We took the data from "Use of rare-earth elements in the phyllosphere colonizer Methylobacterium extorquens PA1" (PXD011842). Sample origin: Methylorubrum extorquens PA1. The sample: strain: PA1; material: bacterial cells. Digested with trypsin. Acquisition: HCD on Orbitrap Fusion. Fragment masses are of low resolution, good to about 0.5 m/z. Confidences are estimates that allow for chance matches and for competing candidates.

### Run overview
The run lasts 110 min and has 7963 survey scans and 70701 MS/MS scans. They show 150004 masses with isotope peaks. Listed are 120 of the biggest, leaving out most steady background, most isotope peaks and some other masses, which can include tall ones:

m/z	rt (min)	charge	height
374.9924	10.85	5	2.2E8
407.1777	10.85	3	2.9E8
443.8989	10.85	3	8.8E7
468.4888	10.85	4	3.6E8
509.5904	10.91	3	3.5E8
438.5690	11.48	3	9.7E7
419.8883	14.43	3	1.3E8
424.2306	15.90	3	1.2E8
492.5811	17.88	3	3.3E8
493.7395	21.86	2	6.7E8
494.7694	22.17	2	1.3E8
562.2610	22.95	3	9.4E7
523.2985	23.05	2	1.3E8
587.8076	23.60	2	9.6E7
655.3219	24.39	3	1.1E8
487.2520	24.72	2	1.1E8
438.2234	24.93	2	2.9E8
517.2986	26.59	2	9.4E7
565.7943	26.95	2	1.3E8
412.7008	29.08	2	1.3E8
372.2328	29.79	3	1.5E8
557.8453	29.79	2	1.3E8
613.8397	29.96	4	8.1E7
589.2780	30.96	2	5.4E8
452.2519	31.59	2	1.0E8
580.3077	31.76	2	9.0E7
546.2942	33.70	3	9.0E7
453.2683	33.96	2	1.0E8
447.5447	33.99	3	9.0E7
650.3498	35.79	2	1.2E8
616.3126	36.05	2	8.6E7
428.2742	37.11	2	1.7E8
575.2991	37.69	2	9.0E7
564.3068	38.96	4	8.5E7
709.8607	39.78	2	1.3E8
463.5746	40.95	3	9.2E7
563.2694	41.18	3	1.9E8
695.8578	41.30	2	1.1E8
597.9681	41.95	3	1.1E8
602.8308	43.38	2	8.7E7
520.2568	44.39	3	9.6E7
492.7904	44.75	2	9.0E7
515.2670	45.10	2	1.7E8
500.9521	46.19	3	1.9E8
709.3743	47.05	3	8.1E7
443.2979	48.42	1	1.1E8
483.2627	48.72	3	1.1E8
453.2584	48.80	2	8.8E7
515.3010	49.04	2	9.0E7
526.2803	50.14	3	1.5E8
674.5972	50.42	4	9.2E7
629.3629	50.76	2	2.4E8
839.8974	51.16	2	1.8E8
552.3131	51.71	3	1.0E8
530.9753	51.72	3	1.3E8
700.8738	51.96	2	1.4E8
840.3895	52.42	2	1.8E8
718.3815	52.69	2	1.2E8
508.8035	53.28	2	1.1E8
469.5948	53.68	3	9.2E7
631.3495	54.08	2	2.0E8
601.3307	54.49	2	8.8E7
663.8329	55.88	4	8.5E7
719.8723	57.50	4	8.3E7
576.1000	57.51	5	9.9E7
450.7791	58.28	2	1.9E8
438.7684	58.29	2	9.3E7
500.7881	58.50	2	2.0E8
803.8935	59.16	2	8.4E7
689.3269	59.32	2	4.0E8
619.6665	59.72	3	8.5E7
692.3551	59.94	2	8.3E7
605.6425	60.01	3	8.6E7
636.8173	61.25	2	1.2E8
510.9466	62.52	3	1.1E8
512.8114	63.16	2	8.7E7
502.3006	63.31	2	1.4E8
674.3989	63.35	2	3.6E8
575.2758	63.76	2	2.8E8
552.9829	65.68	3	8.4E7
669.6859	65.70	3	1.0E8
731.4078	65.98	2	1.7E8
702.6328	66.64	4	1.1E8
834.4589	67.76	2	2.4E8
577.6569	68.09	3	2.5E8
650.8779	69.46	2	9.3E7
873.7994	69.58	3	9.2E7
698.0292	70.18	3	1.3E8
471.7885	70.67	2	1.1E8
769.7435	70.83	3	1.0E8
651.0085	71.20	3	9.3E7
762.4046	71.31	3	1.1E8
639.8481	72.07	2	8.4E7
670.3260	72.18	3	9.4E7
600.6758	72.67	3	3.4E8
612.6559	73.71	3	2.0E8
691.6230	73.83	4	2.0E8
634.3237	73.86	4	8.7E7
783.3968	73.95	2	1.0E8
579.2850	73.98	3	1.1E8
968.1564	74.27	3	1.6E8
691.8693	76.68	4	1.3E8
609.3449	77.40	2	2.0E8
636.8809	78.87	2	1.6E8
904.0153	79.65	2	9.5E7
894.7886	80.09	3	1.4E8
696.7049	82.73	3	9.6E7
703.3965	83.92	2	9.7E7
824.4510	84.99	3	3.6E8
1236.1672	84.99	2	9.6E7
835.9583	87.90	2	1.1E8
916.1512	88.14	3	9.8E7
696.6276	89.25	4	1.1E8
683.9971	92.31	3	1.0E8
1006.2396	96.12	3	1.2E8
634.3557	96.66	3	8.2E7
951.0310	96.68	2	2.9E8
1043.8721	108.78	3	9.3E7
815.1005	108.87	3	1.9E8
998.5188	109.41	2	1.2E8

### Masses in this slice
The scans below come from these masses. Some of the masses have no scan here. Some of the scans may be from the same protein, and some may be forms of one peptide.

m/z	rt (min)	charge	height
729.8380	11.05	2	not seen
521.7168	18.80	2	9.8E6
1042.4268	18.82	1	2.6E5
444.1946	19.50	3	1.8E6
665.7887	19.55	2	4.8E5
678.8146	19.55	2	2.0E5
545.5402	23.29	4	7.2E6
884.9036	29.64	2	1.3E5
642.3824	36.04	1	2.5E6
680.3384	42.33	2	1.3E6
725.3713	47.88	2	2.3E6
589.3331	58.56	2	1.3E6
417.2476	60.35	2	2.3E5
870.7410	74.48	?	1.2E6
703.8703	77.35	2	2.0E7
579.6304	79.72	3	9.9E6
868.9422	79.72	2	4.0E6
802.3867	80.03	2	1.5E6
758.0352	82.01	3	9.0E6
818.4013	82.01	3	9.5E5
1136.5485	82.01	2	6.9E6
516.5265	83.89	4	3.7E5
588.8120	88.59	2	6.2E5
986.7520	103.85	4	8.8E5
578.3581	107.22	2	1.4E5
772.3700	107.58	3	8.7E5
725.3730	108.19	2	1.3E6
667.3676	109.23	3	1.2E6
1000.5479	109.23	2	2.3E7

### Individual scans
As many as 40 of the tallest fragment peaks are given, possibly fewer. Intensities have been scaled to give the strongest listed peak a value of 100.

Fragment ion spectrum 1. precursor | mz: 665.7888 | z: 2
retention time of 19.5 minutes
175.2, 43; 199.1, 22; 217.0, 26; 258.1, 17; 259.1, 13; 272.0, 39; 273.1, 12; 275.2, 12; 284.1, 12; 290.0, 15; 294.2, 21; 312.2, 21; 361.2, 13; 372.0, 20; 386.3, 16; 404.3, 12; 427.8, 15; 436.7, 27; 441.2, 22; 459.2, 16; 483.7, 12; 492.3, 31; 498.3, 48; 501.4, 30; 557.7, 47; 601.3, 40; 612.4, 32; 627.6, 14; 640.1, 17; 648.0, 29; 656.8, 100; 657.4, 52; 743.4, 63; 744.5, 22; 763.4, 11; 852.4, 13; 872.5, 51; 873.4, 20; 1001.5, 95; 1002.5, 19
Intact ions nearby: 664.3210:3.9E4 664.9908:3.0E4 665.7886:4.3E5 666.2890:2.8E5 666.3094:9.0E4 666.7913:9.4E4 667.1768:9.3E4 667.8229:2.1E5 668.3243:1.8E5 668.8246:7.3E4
Ion assignments: {"y1": 175.2, "b2-H2O": 199.1, "b3-H2O": 312.2, "y3": 361.2, "y7²⁺": 436.7, "b4-H2O": 441.2, "b4": 459.2, "y4": 498.3, "y8²⁺": 501.4, "y9²⁺": 557.7, "y10²⁺": 601.3, "y5": 612.4, "parent-H2O²⁺": 656.8, "y6": 743.4, "y6 isotope": 744.5, "y7": 872.5, "y7 isotope": 873.4, "y8": 1001.5, "y8 isotope": 1002.5}
Sequence: ESIEEMNHADR
Assignment confidence: 0.99
Also possible: none
From: Bacterioferritin (bfr, A0A1S1P7U4, Methylorubrum extorquens)

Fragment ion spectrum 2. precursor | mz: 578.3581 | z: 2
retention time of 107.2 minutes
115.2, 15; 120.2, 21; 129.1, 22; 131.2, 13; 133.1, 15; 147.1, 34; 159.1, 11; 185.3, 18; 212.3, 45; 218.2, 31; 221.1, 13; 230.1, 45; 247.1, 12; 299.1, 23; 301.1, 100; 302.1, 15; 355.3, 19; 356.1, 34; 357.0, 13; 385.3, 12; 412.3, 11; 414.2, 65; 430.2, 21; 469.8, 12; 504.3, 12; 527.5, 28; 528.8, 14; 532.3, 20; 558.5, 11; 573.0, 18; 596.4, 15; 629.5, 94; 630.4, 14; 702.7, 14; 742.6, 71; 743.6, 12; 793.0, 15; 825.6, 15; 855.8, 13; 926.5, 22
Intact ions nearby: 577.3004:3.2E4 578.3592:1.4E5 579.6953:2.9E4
Ion assignments: {"y1-H2O": 129.1, "b1": 131.2, "y1": 147.1, "b2-H2O": 212.3, "y2": 218.2, "b2": 230.1, "b3": 301.1, "y4-H2O": 412.3, "b4": 414.2, "y4": 430.2, "b5": 527.5, "y5": 558.5, "y6": 629.5, "y6 isotope": 630.4, "y7": 742.6, "y7 isotope": 743.6, "b8": 825.6, "y8": 855.8, "y9": 926.5}
Sequence: [Carbamyl]-SVALLAQVLAK
Assignment confidence: 0.90
Also possible: none
From: Probable branched-chain-amino-acid aminotransferase (BK022_22125, A0A1S1P1T1, Methylorubrum extorquens)

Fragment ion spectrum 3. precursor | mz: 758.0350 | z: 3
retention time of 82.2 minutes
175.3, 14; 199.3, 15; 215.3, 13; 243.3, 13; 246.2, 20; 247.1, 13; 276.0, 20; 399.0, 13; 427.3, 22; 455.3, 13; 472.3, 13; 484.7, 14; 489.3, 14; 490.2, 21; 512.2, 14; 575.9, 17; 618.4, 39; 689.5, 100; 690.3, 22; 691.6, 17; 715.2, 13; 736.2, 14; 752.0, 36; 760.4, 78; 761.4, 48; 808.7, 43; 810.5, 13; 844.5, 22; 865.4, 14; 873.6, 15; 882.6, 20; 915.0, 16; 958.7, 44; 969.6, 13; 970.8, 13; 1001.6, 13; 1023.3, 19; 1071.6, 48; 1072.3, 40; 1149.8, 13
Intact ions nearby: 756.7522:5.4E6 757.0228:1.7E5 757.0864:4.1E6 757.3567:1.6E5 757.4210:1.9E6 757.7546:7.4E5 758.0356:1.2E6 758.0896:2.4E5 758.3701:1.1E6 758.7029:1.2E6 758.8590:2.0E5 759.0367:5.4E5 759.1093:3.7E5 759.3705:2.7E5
Ion assignments: {"y1": 175.3, "y2": 246.2, "y4-NH3": 472.3, "y4": 489.3, "y5": 618.4, "y6": 689.5, "y6 isotope": 690.3, "y7": 760.4, "y7 isotope": 761.4, "y8": 873.6, "b8": 882.6}
Sequence: IGQNVQEIIEC[Carbamidomethyl]DLAAENEAR
Assignment confidence: 0.99
Also possible: none
From: Bacterioferritin (bfr, A0A1S1P7U4, Methylorubrum extorquens)

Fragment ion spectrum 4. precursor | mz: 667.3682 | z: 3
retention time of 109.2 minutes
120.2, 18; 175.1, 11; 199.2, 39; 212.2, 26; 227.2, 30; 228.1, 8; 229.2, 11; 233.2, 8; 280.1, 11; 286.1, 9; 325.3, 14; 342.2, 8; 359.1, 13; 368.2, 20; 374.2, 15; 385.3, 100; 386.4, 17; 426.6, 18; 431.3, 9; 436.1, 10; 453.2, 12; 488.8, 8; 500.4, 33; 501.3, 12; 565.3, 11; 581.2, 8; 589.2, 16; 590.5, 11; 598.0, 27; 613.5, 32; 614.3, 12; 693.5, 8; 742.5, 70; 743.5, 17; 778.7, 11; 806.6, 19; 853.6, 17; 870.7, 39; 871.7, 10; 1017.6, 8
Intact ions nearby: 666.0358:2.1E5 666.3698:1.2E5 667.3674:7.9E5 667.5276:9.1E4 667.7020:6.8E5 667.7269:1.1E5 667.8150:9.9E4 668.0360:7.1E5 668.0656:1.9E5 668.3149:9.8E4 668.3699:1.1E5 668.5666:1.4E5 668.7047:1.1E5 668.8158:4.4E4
Ion assignments: {"immonium F": 120.2, "y1": 175.1, "a2": 199.2, "b2": 227.2, "b3": 374.2, "y3": 385.3, "y3 isotope": 386.4, "y7²⁺": 436.1, "y4": 500.4, "y4 isotope": 501.3, "y10-H2O²⁺": 589.2, "y10²⁺": 598.0, "y5": 613.5, "y5 isotope": 614.3, "y6": 742.5, "y6 isotope": 743.5, "b7": 806.6, "y7-NH3": 853.6, "y7": 870.7, "y7 isotope": 871.7, "b9": 1017.6}
Sequence: ILFLDGFPNLQELDPLR
Assignment confidence: 0.99
Also possible: none
From: Bacterioferritin (bfr, A0A1S1P7U4, Methylorubrum extorquens)

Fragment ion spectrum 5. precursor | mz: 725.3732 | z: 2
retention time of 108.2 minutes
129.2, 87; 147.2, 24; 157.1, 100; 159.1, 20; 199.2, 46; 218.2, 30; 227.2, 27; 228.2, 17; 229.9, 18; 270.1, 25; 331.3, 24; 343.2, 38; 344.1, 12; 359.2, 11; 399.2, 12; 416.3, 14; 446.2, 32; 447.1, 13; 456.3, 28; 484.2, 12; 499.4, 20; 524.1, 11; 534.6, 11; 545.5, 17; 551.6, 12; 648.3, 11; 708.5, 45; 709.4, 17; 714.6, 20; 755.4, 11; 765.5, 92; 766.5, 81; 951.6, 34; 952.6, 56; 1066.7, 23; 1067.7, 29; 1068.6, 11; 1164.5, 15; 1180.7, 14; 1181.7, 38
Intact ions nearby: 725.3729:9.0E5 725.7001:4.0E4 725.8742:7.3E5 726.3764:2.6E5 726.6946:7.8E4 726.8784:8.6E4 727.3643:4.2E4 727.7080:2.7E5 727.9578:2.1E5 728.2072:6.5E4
Ion assignments: {"a1": 129.2, "y1": 147.2, "b1": 157.1, "immonium W": 159.1, "y2": 218.2, "b2": 270.1, "y3": 331.3, "y4": 446.2, "b4": 499.4, "y5": 545.5, "y6": 708.5, "y6 isotope": 709.4, "y7": 765.5, "y8": 951.6, "y9": 1066.7, "y10": 1180.7}
Sequence: [Carbamyl]-LLNDWGYVDLAK
Assignment confidence: 0.85
Also possible: none
From: Bacterioferritin (bfr, A0A1S1P7U4, Methylorubrum extorquens)

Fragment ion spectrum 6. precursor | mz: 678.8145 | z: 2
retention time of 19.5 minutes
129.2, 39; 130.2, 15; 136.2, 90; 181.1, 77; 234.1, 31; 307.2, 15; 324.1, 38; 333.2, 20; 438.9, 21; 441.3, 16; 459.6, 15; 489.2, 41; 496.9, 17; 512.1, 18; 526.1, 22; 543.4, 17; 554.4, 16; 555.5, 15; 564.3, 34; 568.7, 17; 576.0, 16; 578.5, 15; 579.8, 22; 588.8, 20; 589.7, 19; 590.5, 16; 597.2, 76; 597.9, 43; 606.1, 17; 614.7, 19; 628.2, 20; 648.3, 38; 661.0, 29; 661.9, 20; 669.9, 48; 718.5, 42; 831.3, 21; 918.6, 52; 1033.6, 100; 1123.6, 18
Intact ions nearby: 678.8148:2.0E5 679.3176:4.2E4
Ion assignments: {"y1-H2O": 129.2, "y2": 234.1, "b2": 324.1, "y3": 333.2, "b3": 438.9, "y8²⁺": 459.6, "y4": 489.2, "b4": 526.1, "y10²⁺": 597.2, "parent-H2O²⁺": 669.9, "y6": 718.5, "y7": 831.3, "y8": 918.6, "y9": 1033.6, "b9": 1123.6}
Sequence: YC[Carbamidomethyl]DSINDRVSK
Assignment confidence: 0.99
Also possible: none
From: Bacterioferritin (bfr, A0A1S1P7U4, Methylorubrum extorquens)

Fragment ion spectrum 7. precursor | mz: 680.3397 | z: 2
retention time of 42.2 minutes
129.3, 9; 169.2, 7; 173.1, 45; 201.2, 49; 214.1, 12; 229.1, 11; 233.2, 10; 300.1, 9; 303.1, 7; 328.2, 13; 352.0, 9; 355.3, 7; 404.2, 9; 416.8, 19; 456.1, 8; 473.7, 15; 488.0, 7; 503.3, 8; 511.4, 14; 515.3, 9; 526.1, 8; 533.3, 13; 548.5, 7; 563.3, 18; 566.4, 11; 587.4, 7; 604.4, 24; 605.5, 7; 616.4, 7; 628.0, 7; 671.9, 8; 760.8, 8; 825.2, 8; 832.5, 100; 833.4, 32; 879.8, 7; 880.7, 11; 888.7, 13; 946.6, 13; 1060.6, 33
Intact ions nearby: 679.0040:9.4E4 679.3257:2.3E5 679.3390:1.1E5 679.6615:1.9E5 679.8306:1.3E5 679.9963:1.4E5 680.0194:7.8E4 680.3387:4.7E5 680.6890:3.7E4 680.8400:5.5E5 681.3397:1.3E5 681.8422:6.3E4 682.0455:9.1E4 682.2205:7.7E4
Ion assignments: {"a2": 173.1, "b2": 201.2, "b3": 300.1, "y4": 404.2, "y8²⁺": 416.8, "y9²⁺": 473.7, "b5-NH3": 511.4, "y5-H2O": 515.3, "y5": 533.3, "y6-NH3": 587.4, "y6": 604.4, "y6 isotope": 605.5, "y12-H2O²⁺": 628.0, "y8": 832.5, "y8 isotope": 833.4, "y9": 946.6, "y10": 1060.6}
Sequence: SIVNNPMAETGAR
Assignment confidence: 0.99
Also possible: none
From: Probable branched-chain-amino-acid aminotransferase (BK022_22125, A0A1S1P1T1, Methylorubrum extorquens)

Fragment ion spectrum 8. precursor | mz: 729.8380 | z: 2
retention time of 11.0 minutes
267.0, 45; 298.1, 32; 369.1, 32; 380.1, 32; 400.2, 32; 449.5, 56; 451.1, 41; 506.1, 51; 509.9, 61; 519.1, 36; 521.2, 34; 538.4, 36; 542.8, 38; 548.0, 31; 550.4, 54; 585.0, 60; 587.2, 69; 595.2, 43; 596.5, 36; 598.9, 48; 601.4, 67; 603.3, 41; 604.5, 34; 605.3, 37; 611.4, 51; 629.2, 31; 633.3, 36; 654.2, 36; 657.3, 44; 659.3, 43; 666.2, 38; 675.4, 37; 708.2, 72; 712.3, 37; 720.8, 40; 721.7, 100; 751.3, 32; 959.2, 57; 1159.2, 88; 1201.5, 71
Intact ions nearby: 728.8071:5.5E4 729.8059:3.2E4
Ion assignments: {"b5": 587.2, "y10²⁺": 601.4, "parent-H2O²⁺": 720.8, "y10": 1201.5}
Sequence: KESIEEMNHADR
Assignment confidence: 0.80
Also possible: none
From: Bacterioferritin (bfr, A0A1S1P7U4, Methylorubrum extorquens), if the peptide is right

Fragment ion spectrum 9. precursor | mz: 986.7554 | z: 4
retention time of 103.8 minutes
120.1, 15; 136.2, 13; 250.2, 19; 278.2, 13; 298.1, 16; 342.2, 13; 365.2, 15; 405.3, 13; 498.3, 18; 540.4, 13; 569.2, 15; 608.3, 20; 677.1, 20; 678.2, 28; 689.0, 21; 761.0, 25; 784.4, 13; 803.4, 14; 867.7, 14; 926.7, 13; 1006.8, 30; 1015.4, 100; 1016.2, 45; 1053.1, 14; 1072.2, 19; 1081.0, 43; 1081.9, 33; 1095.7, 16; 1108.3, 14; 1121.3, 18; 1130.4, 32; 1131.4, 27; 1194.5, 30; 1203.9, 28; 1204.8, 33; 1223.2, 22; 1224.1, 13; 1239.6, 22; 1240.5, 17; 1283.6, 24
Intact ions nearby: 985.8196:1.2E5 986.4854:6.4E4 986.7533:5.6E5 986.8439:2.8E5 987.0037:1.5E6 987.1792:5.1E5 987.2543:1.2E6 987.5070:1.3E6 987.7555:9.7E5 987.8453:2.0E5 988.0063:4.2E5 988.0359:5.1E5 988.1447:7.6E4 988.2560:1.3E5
Ion assignments: {"immonium F": 120.1, "immonium Y": 136.2, "y5²⁺": 250.2, "y8²⁺": 405.3, "b5": 540.4, "y20³⁺": 677.1, "y14²⁺": 689.0, "y17²⁺": 867.7, "b19²⁺": 1006.8, "y20²⁺": 1015.4, "y21²⁺": 1081.0, "y22-H2O²⁺ or b10": 1121.3, "y22²⁺": 1130.4, "y23²⁺": 1203.9, "y24²⁺": 1239.6}
Sequence: ELPEAAEAFYTSASAFVMPVVEIDGKPLGDGRPGPVAR
Assignment confidence: 0.90
Also possible: none
From: Probable branched-chain-amino-acid aminotransferase (BK022_22125, A0A1S1P1T1, Methylorubrum extorquens)

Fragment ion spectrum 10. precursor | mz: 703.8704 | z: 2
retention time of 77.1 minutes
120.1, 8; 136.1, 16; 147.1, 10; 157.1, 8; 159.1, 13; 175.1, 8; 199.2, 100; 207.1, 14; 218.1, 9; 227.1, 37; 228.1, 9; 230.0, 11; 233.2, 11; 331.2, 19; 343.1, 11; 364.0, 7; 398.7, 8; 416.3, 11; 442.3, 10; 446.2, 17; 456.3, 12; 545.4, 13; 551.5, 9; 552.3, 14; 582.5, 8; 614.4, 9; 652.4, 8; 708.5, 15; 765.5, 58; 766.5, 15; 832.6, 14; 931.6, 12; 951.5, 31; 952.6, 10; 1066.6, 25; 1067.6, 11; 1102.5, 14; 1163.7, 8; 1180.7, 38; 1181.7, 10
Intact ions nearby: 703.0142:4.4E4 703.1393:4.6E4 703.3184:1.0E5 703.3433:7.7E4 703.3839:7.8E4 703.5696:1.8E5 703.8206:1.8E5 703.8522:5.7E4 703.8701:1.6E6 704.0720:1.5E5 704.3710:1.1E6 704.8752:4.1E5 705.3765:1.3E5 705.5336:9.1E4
Compared with scan 5, this peptide measures about 43.01 Da lighter. The peaks in common include that scan's y3, y4, y5, y6, y7, y8, y9 and y10. Shifted by that mass: that scan's b2 to 227.1, b4 to 456.3.
Ion assignments: {"immonium Y": 136.1, "y1": 147.1, "immonium W": 159.1, "a2": 199.2, "y2": 218.1, "b2": 227.1, "y3": 331.2, "y4": 446.2, "b4": 456.3, "y5": 545.4, "a5": 614.4, "y6": 708.5, "y7": 765.5, "y7 isotope": 766.5, "y8": 951.5, "y8 isotope": 952.6, "y9": 1066.6, "y9 isotope": 1067.6, "y10-NH3": 1163.7, "y10": 1180.7, "y10 isotope": 1181.7}
Sequence: LLNDWGYVDLAK
Assignment confidence: 0.99
Also possible: none
From: Bacterioferritin (bfr, A0A1S1P7U4, Methylorubrum extorquens)

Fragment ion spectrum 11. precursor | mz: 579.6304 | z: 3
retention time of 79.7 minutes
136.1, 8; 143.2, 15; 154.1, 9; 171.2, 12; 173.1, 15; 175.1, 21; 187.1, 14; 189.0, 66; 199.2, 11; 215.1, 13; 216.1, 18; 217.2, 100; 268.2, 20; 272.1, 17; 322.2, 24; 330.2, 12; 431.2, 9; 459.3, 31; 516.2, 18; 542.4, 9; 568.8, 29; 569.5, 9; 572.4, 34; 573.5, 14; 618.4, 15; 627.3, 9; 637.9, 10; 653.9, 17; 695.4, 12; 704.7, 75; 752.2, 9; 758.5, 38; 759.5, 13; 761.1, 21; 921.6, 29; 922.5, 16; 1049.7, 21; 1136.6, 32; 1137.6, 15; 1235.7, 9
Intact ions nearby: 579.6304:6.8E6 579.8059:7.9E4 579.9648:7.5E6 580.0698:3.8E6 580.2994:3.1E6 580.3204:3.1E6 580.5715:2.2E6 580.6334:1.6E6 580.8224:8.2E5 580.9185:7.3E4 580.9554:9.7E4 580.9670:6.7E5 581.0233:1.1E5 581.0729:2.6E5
Ion assignments: {"immonium Y": 136.1, "y1": 175.1, "a2": 189.0, "b2-H2O": 199.2, "b2": 217.2, "y2": 322.2, "b3": 330.2, "b4": 431.2, "y3": 459.3, "y8²⁺": 568.8, "y4": 572.4, "y4 isotope": 573.5, "y9²⁺": 618.4, "y10²⁺": 653.9, "y11²⁺": 704.7, "y12-H2O²⁺": 752.2, "y5": 758.5, "y5 isotope": 759.5, "y12²⁺": 761.1, "y6": 921.6, "y6 isotope": 922.5, "y7": 1049.7, "y8": 1136.6, "y8 isotope": 1137.6, "y9": 1235.7}
Sequence: SELTAVSQYWLHFR
Assignment confidence: 0.99
Also possible: none
From: Bacterioferritin (bfr, A0A1S1P7U4, Methylorubrum extorquens)

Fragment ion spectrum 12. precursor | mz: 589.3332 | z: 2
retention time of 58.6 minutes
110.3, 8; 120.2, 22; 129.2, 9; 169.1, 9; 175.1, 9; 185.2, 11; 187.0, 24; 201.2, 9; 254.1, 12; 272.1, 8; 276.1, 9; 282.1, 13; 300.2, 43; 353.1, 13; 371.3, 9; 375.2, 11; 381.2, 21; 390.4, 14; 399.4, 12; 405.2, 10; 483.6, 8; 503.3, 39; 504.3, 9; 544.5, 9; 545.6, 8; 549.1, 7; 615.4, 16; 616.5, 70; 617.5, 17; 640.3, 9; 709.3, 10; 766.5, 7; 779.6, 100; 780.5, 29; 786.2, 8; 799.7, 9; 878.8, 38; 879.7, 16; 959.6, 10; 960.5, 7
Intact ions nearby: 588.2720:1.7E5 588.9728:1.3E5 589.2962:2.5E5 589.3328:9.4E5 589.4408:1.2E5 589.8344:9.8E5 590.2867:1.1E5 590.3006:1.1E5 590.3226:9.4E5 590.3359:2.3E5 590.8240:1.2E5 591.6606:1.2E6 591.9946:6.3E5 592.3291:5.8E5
Ion assignments: {"b2-H2O": 169.1, "y1": 175.1, "b2": 187.0, "a3": 272.1, "y2": 276.1, "b3-H2O": 282.1, "b3": 300.2, "a4": 371.3, "y3": 375.2, "b4-H2O": 381.2, "y6²⁺": 390.4, "b4": 399.4, "y4": 503.3, "y4 isotope": 504.3, "y5": 616.5, "y5 isotope": 617.5, "y6": 779.6, "y6 isotope": 780.5, "b7-NH3": 786.2, "y7": 878.8, "y7 isotope": 879.7}
Sequence: EGLVYIQVTR
Assignment confidence: 0.99
Also possible: none
From: Probable branched-chain-amino-acid aminotransferase (BK022_22125, A0A1S1P1T1, Methylorubrum extorquens)

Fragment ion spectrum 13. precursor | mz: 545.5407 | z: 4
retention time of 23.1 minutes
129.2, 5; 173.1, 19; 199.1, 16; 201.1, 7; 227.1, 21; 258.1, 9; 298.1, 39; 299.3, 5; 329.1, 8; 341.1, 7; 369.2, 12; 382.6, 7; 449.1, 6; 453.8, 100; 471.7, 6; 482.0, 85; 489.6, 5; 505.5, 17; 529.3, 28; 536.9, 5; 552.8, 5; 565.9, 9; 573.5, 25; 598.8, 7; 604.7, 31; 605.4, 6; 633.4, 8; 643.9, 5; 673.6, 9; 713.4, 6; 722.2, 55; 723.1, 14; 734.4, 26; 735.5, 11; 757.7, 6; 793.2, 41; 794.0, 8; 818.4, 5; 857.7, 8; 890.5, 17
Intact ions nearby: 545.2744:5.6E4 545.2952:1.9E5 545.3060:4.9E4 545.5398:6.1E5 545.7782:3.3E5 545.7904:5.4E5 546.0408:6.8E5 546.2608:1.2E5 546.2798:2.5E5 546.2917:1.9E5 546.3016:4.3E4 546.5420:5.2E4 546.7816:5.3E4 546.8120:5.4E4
Ion assignments: {"y1-H2O": 129.2, "b2": 173.1, "y2-NH3": 201.1, "y3-NH3": 298.1, "b8²⁺": 369.2, "y14²⁺": 722.2, "y15²⁺": 757.7}
Sequence: TAPLPGEAGLAQNPAVVYDPAK
Assignment confidence: 0.50
Also possible: none
From: Alkaline phosphatase (BK022_00155, A0A1S1PAX5, Methylorubrum extorquens), if the peptide is right

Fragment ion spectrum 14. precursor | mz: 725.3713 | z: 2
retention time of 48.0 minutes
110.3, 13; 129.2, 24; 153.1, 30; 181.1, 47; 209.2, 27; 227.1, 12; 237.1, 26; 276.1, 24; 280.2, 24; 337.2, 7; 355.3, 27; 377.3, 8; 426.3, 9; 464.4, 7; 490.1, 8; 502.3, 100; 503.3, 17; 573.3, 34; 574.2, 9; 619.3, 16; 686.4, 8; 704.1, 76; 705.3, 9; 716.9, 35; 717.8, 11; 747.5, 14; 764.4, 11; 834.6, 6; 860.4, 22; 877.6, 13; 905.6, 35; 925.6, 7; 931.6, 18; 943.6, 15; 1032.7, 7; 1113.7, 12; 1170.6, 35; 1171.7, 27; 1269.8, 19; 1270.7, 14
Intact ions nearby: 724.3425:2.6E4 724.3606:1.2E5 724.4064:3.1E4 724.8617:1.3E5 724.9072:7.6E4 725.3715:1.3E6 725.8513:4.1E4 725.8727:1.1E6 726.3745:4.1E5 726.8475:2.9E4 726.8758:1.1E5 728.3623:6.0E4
Ion assignments: {"immonium H": 110.3, "a1": 153.1, "b1": 181.1, "y2": 276.1, "b2": 280.2, "b3": 337.2, "b4-NH3": 377.3, "y4": 502.3, "y4 isotope": 503.3, "y5": 573.3, "y5 isotope": 574.2, "y6": 686.4, "b7-NH3": 747.5, "b7": 764.4, "b8-NH3": 860.4, "b8": 877.6, "y8-H2O": 925.6, "y8": 943.6, "y10": 1113.7, "y11": 1170.6, "y11 isotope": 1171.7, "y12": 1269.8, "y12 isotope": 1270.7}
Sequence: [Carbamyl]-HVGGLEQIAPEKE
Assignment confidence: 0.90
Also possible: none
From: Bacterioferritin (bfr, A0A1S1P7U4, Methylorubrum extorquens)

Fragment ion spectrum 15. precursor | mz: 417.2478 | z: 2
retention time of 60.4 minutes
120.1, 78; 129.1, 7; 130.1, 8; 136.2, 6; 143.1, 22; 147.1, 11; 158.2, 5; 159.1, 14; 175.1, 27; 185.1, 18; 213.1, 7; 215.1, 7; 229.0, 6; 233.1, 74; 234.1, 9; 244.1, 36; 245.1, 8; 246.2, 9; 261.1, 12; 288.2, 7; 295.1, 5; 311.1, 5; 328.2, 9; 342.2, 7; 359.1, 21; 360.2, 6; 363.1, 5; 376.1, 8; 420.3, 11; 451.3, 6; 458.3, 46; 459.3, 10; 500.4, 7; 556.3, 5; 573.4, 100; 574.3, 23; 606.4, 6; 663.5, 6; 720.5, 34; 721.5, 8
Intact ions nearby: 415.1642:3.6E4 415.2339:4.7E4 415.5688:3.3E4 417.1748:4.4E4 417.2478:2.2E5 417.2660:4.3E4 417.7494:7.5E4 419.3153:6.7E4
Ion assignments: {"immonium F": 120.1, "y1-NH3": 158.2, "y1": 175.1, "y2-NH3": 229.0, "a2": 233.1, "y2": 246.2, "b2": 261.1, "y3-NH3": 342.2, "y3": 359.1, "y3 isotope": 360.2, "b3": 376.1, "y4": 458.3, "y4 isotope": 459.3, "y5-NH3": 556.3, "y5": 573.4, "y5 isotope": 574.3, "y6": 720.5, "y6 isotope": 721.5}
Sequence: LFDVLAR
Assignment confidence: 0.99
Also possible: none
From: histidine kinase (KEC54_07655, A0AAX3WJ83, Methylorubrum extorquens)

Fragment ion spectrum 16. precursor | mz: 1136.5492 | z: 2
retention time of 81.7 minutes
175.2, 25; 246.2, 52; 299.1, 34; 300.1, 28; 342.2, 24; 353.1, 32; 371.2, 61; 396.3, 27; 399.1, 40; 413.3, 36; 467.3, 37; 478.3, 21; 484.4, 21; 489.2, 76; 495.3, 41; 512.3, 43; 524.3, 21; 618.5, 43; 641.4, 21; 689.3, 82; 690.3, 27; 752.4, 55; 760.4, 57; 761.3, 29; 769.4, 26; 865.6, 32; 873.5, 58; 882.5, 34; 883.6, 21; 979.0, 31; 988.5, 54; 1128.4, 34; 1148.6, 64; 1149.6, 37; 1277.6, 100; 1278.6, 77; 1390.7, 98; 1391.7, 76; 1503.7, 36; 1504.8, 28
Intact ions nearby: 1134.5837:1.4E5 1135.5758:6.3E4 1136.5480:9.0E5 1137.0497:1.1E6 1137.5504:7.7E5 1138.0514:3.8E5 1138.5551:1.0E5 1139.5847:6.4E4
Same neutral mass as scan 3, at another charge. The peaks in common include that scan's b8, y1, y2, y4, y5, y6, y7 and y8.
Ion assignments: {"y1": 175.2, "y2": 246.2, "b3": 299.1, "b4-NH3": 396.3, "b4": 413.3, "a5": 484.4, "y4": 489.2, "b5-NH3": 495.3, "b5": 512.3, "y5": 618.5, "y6": 689.3, "y6 isotope": 690.3, "b7-NH3 or y13²⁺": 752.4, "y7": 760.4, "y7 isotope": 761.3, "b7": 769.4, "y8": 873.5, "b8": 882.5, "b8 isotope": 883.6, "y9": 988.5, "parent-NH3²⁺": 1128.4, "y10": 1148.6, "y10 isotope": 1149.6, "y11": 1277.6, "y11 isotope": 1278.6, "y12": 1390.7, "y12 isotope": 1391.7, "y13": 1503.7, "y13 isotope": 1504.8}
Sequence: IGQNVQEIIEC[Carbamidomethyl]DLAAENEAR
Assignment confidence: 0.99
Also possible: none
From: Bacterioferritin (bfr, A0A1S1P7U4, Methylorubrum extorquens)

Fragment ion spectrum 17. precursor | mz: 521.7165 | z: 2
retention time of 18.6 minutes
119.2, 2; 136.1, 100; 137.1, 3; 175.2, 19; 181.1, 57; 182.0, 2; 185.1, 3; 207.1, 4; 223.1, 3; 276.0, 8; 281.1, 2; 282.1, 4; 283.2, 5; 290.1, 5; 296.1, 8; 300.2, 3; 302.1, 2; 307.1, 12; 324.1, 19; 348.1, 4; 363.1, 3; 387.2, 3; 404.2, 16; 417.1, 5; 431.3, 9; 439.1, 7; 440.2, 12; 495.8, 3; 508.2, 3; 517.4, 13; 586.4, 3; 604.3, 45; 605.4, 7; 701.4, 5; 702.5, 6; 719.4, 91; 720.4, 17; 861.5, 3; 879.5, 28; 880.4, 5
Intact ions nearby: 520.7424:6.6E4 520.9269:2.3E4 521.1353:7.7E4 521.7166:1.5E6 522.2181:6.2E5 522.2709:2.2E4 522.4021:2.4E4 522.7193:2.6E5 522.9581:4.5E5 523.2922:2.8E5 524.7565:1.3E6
Compared with scan 6, this peptide measures about 314.20 Da lighter. The peaks in common include that scan's b2 and b3. Moved by the same mass: scan 6's y4 to 175.2 (y1 here), y6 to 404.2 (y3 here), y7 to 517.4 (y4 here), y8 to 604.3 (y5 here), y9 to 719.4 (y6 here).
Ion assignments: {"y1": 175.2, "y2": 290.1, "a2": 296.1, "b2-NH3": 307.1, "b2": 324.1, "y3-NH3": 387.2, "y3": 404.2, "y7-H2O²⁺": 431.3, "b3": 439.1, "y7²⁺": 440.2, "b4-H2O": 508.2, "y4": 517.4, "y5-H2O": 586.4, "y5": 604.3, "y5 isotope": 605.4, "y6-H2O": 701.4, "y6": 719.4, "y6 isotope": 720.4, "y7-H2O": 861.5, "y7": 879.5, "y7 isotope": 880.4}
Sequence: YC[Carbamidomethyl]DSINDR
Assignment confidence: 0.99
Also possible: none
From: Bacterioferritin (bfr, A0A1S1P7U4, Methylorubrum extorquens)

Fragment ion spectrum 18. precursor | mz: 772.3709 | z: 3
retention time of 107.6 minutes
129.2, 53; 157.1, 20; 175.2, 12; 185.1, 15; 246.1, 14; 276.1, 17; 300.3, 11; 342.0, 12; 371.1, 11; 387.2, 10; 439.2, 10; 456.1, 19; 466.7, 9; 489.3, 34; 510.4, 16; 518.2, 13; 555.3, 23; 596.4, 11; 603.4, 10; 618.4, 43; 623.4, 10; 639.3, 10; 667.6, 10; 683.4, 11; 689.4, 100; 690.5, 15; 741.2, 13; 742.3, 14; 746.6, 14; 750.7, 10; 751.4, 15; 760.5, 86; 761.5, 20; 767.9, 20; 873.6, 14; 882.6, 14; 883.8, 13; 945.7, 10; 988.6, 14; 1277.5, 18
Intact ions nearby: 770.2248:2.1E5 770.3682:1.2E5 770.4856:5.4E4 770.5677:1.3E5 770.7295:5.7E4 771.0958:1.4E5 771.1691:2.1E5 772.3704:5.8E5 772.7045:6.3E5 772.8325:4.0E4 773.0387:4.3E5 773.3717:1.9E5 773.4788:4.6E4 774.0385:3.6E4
Compared with scan 16, the neutral mass is about 43.01 Da heavier. Recurring here: that scan's y2, y4, y5, y6, y7, y8, y9 and y11. Moved by the same mass: scan 16's b5 to 555.3.
Ion assignments: {"a1": 129.2, "b1": 157.1, "y1": 175.2, "y2": 246.1, "b4-NH3": 439.2, "y4": 489.3, "b5": 555.3, "y5": 618.4, "y11²⁺": 639.3, "b6": 683.4, "y6": 689.4, "y6 isotope": 690.5, "y7-H2O": 742.3, "y7": 760.5, "y7 isotope": 761.5, "y8": 873.6, "y9": 988.6, "y11": 1277.5}
Sequence: [Carbamyl]-IGQNVQEIIEC[Carbamidomethyl]DLAAENEAR
Assignment confidence: 0.85
Also possible: none
From: Bacterioferritin (bfr, A0A1S1P7U4, Methylorubrum extorquens)

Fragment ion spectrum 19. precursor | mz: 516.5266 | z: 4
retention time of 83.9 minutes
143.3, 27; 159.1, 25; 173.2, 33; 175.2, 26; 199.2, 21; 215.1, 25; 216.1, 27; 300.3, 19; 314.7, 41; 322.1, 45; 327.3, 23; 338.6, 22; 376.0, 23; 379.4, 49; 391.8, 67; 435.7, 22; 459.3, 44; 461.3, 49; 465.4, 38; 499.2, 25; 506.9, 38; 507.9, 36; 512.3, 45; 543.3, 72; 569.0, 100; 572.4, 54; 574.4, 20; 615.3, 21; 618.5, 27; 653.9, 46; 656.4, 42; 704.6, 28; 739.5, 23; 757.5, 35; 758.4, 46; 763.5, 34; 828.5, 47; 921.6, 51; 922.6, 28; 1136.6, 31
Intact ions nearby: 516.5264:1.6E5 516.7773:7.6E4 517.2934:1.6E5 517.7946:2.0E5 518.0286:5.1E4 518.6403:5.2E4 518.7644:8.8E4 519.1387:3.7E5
Compared with scan 11, the neutral mass is about 326.21 Da heavier. The peaks in common include that scan's y3, y4, y5, y6, y8, y8²⁺, y9²⁺ and y11²⁺. Moved by the same mass: that scan's b2 to 543.3 (b5 here), b3 to 656.4 (b6 here), b4 to 757.5 (b7 here).
Ion assignments: {"a2": 143.3, "immonium W": 159.1, "y1": 175.2, "y2": 322.1, "b3": 327.3, "b7²⁺": 379.4, "y3": 459.3, "y6²⁺": 461.3, "b10-H2O²⁺ or b10-NH3²⁺": 499.2, "parent-H2O⁴⁺": 512.3, "b5": 543.3, "y8²⁺": 569.0, "y4": 572.4, "y9²⁺": 618.5, "b6": 656.4, "y11²⁺": 704.6, "b7-H2O": 739.5, "b7": 757.5, "y5": 758.4, "b8": 828.5, "y6": 921.6, "y6 isotope": 922.6, "y8": 1136.6}
Sequence: GLRSELTAVSQYWLHFR
Assignment confidence: 0.99
Also possible: none
From: Bacterioferritin (bfr, A0A1S1P7U4, Methylorubrum extorquens)

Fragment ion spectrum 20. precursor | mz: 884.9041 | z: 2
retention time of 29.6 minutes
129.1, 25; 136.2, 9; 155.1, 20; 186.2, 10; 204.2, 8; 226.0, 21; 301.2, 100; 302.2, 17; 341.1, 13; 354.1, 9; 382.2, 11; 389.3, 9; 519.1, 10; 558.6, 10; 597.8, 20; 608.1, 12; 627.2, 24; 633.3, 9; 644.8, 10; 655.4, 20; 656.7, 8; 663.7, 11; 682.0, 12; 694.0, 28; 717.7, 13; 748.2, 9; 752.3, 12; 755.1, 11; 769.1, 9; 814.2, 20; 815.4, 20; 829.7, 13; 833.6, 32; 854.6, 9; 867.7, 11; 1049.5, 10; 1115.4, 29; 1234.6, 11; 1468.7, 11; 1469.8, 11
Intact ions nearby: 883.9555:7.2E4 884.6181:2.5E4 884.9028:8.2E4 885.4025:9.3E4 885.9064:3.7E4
Ion assignments: {"y2-H2O": 129.1, "y3-H2O": 186.2, "y3": 204.2, "y4": 301.2, "a7 or b13²⁺": 627.2, "b7": 655.4, "y16²⁺": 748.2, "b8": 752.3, "b13-H2O": 1234.6, "b15": 1468.7, "b15 isotope": 1469.8}
Sequence: TDGKPGVPAQGDETDPGAG
Assignment confidence: 0.90
Also possible: none
From: Uncharacterized protein (KEC54_04865, A0AAX3WJR0, Methylorubrum extorquens)

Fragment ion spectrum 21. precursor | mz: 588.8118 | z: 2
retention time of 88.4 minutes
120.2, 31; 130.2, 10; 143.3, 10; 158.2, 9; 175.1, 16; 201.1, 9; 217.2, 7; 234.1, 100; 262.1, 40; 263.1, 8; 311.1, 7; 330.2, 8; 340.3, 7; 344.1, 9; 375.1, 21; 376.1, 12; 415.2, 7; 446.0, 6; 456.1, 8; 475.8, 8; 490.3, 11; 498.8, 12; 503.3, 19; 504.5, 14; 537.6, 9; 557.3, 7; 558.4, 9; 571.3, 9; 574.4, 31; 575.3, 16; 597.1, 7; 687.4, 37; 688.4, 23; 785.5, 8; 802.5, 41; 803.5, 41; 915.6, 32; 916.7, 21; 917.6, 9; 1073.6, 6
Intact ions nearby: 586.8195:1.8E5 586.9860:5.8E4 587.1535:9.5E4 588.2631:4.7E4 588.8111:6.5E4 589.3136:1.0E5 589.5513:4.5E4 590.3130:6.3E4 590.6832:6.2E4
Ion assignments: {"immonium F": 120.2, "y1-NH3": 158.2, "y1": 175.1, "a2": 234.1, "b2": 262.1, "y6²⁺ or y2-NH3": 344.1, "b3": 375.1, "y3-NH3": 415.2, "b4": 490.3, "y4": 503.3, "y5-NH3": 557.3, "y5": 574.4, "y5 isotope": 575.3, "y6": 687.4, "y7-NH3": 785.5, "y7": 802.5, "y8": 915.6, "y8 isotope": 916.7}
Sequence: NFLDIAAAWR
Assignment confidence: 0.99
Also possible: none
From: Aminodeoxychorismate/anthranilate synthase component II (KEC54_26710, A0AAX3WH25, Methylorubrum extorquens)

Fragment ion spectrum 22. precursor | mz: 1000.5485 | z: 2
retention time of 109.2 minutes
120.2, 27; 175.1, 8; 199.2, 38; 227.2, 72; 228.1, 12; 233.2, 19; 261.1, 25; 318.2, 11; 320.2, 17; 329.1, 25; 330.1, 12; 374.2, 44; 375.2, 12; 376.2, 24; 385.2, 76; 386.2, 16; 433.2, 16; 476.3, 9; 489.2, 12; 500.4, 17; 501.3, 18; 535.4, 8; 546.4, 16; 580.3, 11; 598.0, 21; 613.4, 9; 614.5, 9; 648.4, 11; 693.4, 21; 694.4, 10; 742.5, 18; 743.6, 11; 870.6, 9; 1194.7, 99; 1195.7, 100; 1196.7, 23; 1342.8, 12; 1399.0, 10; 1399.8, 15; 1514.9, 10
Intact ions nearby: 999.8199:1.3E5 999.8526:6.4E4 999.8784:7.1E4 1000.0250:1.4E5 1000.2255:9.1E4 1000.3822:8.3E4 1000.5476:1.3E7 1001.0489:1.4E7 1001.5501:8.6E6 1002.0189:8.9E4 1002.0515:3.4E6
Same neutral mass as scan 4, at another charge and at about the same time. Recurring here: scan 4's b3, y1, y3, y4, y5, y6, y7 and y10²⁺.
Ion assignments: {"immonium F": 120.2, "y1": 175.1, "a2": 199.2, "b2": 227.2, "b3": 374.2, "b3 isotope": 375.2, "y3": 385.2, "y3 isotope": 386.2, "y4": 500.4, "y10²⁺": 598.0, "y5": 613.4, "y6": 742.5, "y6 isotope": 743.6, "y7": 870.6, "y10": 1194.7, "y12": 1399.0}
Sequence: ILFLDGFPNLQELDPLR
Assignment confidence: 0.99
Also possible: none
From: Bacterioferritin (bfr, A0A1S1P7U4, Methylorubrum extorquens)

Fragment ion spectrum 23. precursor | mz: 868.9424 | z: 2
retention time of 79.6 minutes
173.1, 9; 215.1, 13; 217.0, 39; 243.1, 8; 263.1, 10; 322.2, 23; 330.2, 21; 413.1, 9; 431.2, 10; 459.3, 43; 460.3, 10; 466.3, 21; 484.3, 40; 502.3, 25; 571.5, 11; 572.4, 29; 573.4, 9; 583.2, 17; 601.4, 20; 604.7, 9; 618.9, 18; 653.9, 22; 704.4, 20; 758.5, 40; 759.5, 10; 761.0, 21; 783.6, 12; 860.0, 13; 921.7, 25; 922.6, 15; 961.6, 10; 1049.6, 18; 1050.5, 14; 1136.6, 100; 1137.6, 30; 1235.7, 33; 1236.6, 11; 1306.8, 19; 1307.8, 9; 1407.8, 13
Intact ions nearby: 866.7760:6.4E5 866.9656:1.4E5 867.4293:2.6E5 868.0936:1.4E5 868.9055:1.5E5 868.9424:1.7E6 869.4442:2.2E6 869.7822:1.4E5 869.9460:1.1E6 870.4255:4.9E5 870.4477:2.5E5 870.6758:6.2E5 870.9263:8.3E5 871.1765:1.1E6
Same neutral mass as scan 11, in a different charge state and at about the same time. Shared peaks include that scan's y5, y6, y7, y8, y9, y10²⁺, y11²⁺ and y12²⁺.
Ion assignments: {"b2": 217.0, "y2": 322.2, "b3": 330.2, "b4-H2O": 413.1, "b4": 431.2, "y3": 459.3, "y3 isotope": 460.3, "b5-H2O": 484.3, "b5": 502.3, "y4": 572.4, "b6": 601.4, "y10²⁺": 653.9, "y11²⁺": 704.4, "y5": 758.5, "y5 isotope": 759.5, "y12²⁺": 761.0, "parent-H2O²⁺": 860.0, "y6": 921.7, "y6 isotope": 922.6, "y7": 1049.6, "y7 isotope": 1050.5, "y8": 1136.6, "y8 isotope": 1137.6, "y9": 1235.7, "y9 isotope": 1236.6, "y10": 1306.8, "y10 isotope": 1307.8, "y11": 1407.8}
Sequence: SELTAVSQYWLHFR
Assignment confidence: 0.99
Also possible: none
From: Bacterioferritin (bfr, A0A1S1P7U4, Methylorubrum extorquens)

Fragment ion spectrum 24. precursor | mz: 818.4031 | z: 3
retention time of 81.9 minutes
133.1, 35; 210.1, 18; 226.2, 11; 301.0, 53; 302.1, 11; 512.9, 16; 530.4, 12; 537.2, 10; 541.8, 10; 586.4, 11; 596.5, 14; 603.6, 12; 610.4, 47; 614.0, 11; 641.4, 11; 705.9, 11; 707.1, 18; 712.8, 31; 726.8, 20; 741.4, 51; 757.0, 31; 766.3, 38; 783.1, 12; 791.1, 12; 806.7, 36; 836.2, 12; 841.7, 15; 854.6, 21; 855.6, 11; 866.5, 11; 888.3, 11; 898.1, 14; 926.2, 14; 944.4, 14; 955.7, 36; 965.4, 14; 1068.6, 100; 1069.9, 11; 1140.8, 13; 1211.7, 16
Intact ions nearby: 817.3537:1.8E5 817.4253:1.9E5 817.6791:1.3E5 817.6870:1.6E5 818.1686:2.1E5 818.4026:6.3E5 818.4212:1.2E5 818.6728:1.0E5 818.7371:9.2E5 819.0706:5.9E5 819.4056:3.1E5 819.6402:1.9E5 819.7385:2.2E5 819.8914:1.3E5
Ion assignments: {"b3-H2O": 301.0, "y9²⁺": 512.9, "y5": 610.4, "b6-H2O": 641.4, "y13²⁺": 705.9, "y20³⁺": 712.8, "y6": 741.4, "y16²⁺": 841.7, "y7": 854.6, "y7 isotope": 855.6, "y17²⁺": 898.1, "y18²⁺": 955.7}
Sequence: ASC[Carbamidomethyl]PQDLAVTAEADGLIMGLQHR
Assignment confidence: 0.90
Also possible: none
From: Aminodeoxychorismate/anthranilate synthase component II (KEC54_26710, A0AAX3WH25, Methylorubrum extorquens)

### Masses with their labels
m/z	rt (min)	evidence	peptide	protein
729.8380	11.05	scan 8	KESIEEMNHADR (uncertain)	bfr, if the peptide is right
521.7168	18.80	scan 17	YC[Carbamidomethyl]DSINDR	bfr
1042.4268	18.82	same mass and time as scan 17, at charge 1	YC[Carbamidomethyl]DSINDR	bfr
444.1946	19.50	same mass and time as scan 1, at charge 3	ESIEEMNHADR	bfr
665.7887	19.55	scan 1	ESIEEMNHADR	bfr
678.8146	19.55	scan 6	YC[Carbamidomethyl]DSINDRVSK	bfr
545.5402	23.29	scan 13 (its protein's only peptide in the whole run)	TAPLPGEAGLAQNPAVVYDPAK (only a guess)	Alkaline phosphatase (A0A1S1PAX5), if the peptide is right (rests on one peptide)
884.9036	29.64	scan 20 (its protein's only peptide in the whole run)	TDGKPGVPAQGDETDPGAG	Uncharacterized protein (A0AAX3WJR0) (rests on one peptide)
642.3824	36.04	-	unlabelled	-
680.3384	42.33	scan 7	SIVNNPMAETGAR	Probable branched-chain-amino-acid aminotransferase (A0A1S1P1T1)
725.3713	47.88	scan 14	[Carbamyl]-HVGGLEQIAPEKE	bfr
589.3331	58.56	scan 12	EGLVYIQVTR	Probable branched-chain-amino-acid aminotransferase (A0A1S1P1T1)
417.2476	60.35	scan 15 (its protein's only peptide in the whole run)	LFDVLAR	histidine kinase (A0AAX3WJ83) (rests on one peptide)
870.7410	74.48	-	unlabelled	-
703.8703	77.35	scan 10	LLNDWGYVDLAK	bfr
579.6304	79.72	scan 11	SELTAVSQYWLHFR	bfr
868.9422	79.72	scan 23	SELTAVSQYWLHFR	bfr
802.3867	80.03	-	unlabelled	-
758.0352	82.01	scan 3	IGQNVQEIIEC[Carbamidomethyl]DLAAENEAR	bfr
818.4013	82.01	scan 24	ASC[Carbamidomethyl]PQDLAVTAEADGLIMGLQHR	Aminodeoxychorismate/anthranilate synthase component II (A0AAX3WH25)
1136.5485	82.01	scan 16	IGQNVQEIIEC[Carbamidomethyl]DLAAENEAR	bfr
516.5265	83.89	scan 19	GLRSELTAVSQYWLHFR	bfr
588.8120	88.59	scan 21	NFLDIAAAWR	Aminodeoxychorismate/anthranilate synthase component II (A0AAX3WH25)
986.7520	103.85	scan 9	ELPEAAEAFYTSASAFVMPVVEIDGKPLGDGRPGPVAR	Probable branched-chain-amino-acid aminotransferase (A0A1S1P1T1)
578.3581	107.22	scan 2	[Carbamyl]-SVALLAQVLAK	Probable branched-chain-amino-acid aminotransferase (A0A1S1P1T1)
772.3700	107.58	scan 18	[Carbamyl]-IGQNVQEIIEC[Carbamidomethyl]DLAAENEAR	bfr
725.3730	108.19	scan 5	[Carbamyl]-LLNDWGYVDLAK	bfr
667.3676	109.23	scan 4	ILFLDGFPNLQELDPLR	bfr
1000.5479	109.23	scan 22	ILFLDGFPNLQELDPLR	bfr

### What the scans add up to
- Scans 1, 3, 4, 5, 6, 10, 11, 14, 16, 17, 18, 19, 22 and 23: 9 peptides of Bacterioferritin (bfr, A0A1S1P7U4, Methylorubrum extorquens). These scans cover residues 14-42, 47-57, 62-98, 107-117 and 153-165 of its 165 residues. Scan 8 may belong here too.
- Scans 2, 7, 9 and 12: 4 peptides of Probable branched-chain-amino-acid aminotransferase (BK022_22125, A0A1S1P1T1, Methylorubrum extorquens). These scans cover residues 86-95, 121-133, 149-159 and 233-270 of its 285 residues.
- Scans 21 and 24: 2 peptides of Aminodeoxychorismate/anthranilate synthase component II (KEC54_26710, A0AAX3WH25, Methylorubrum extorquens). These scans cover residues 137-159 and 184-193 of its 200 residues.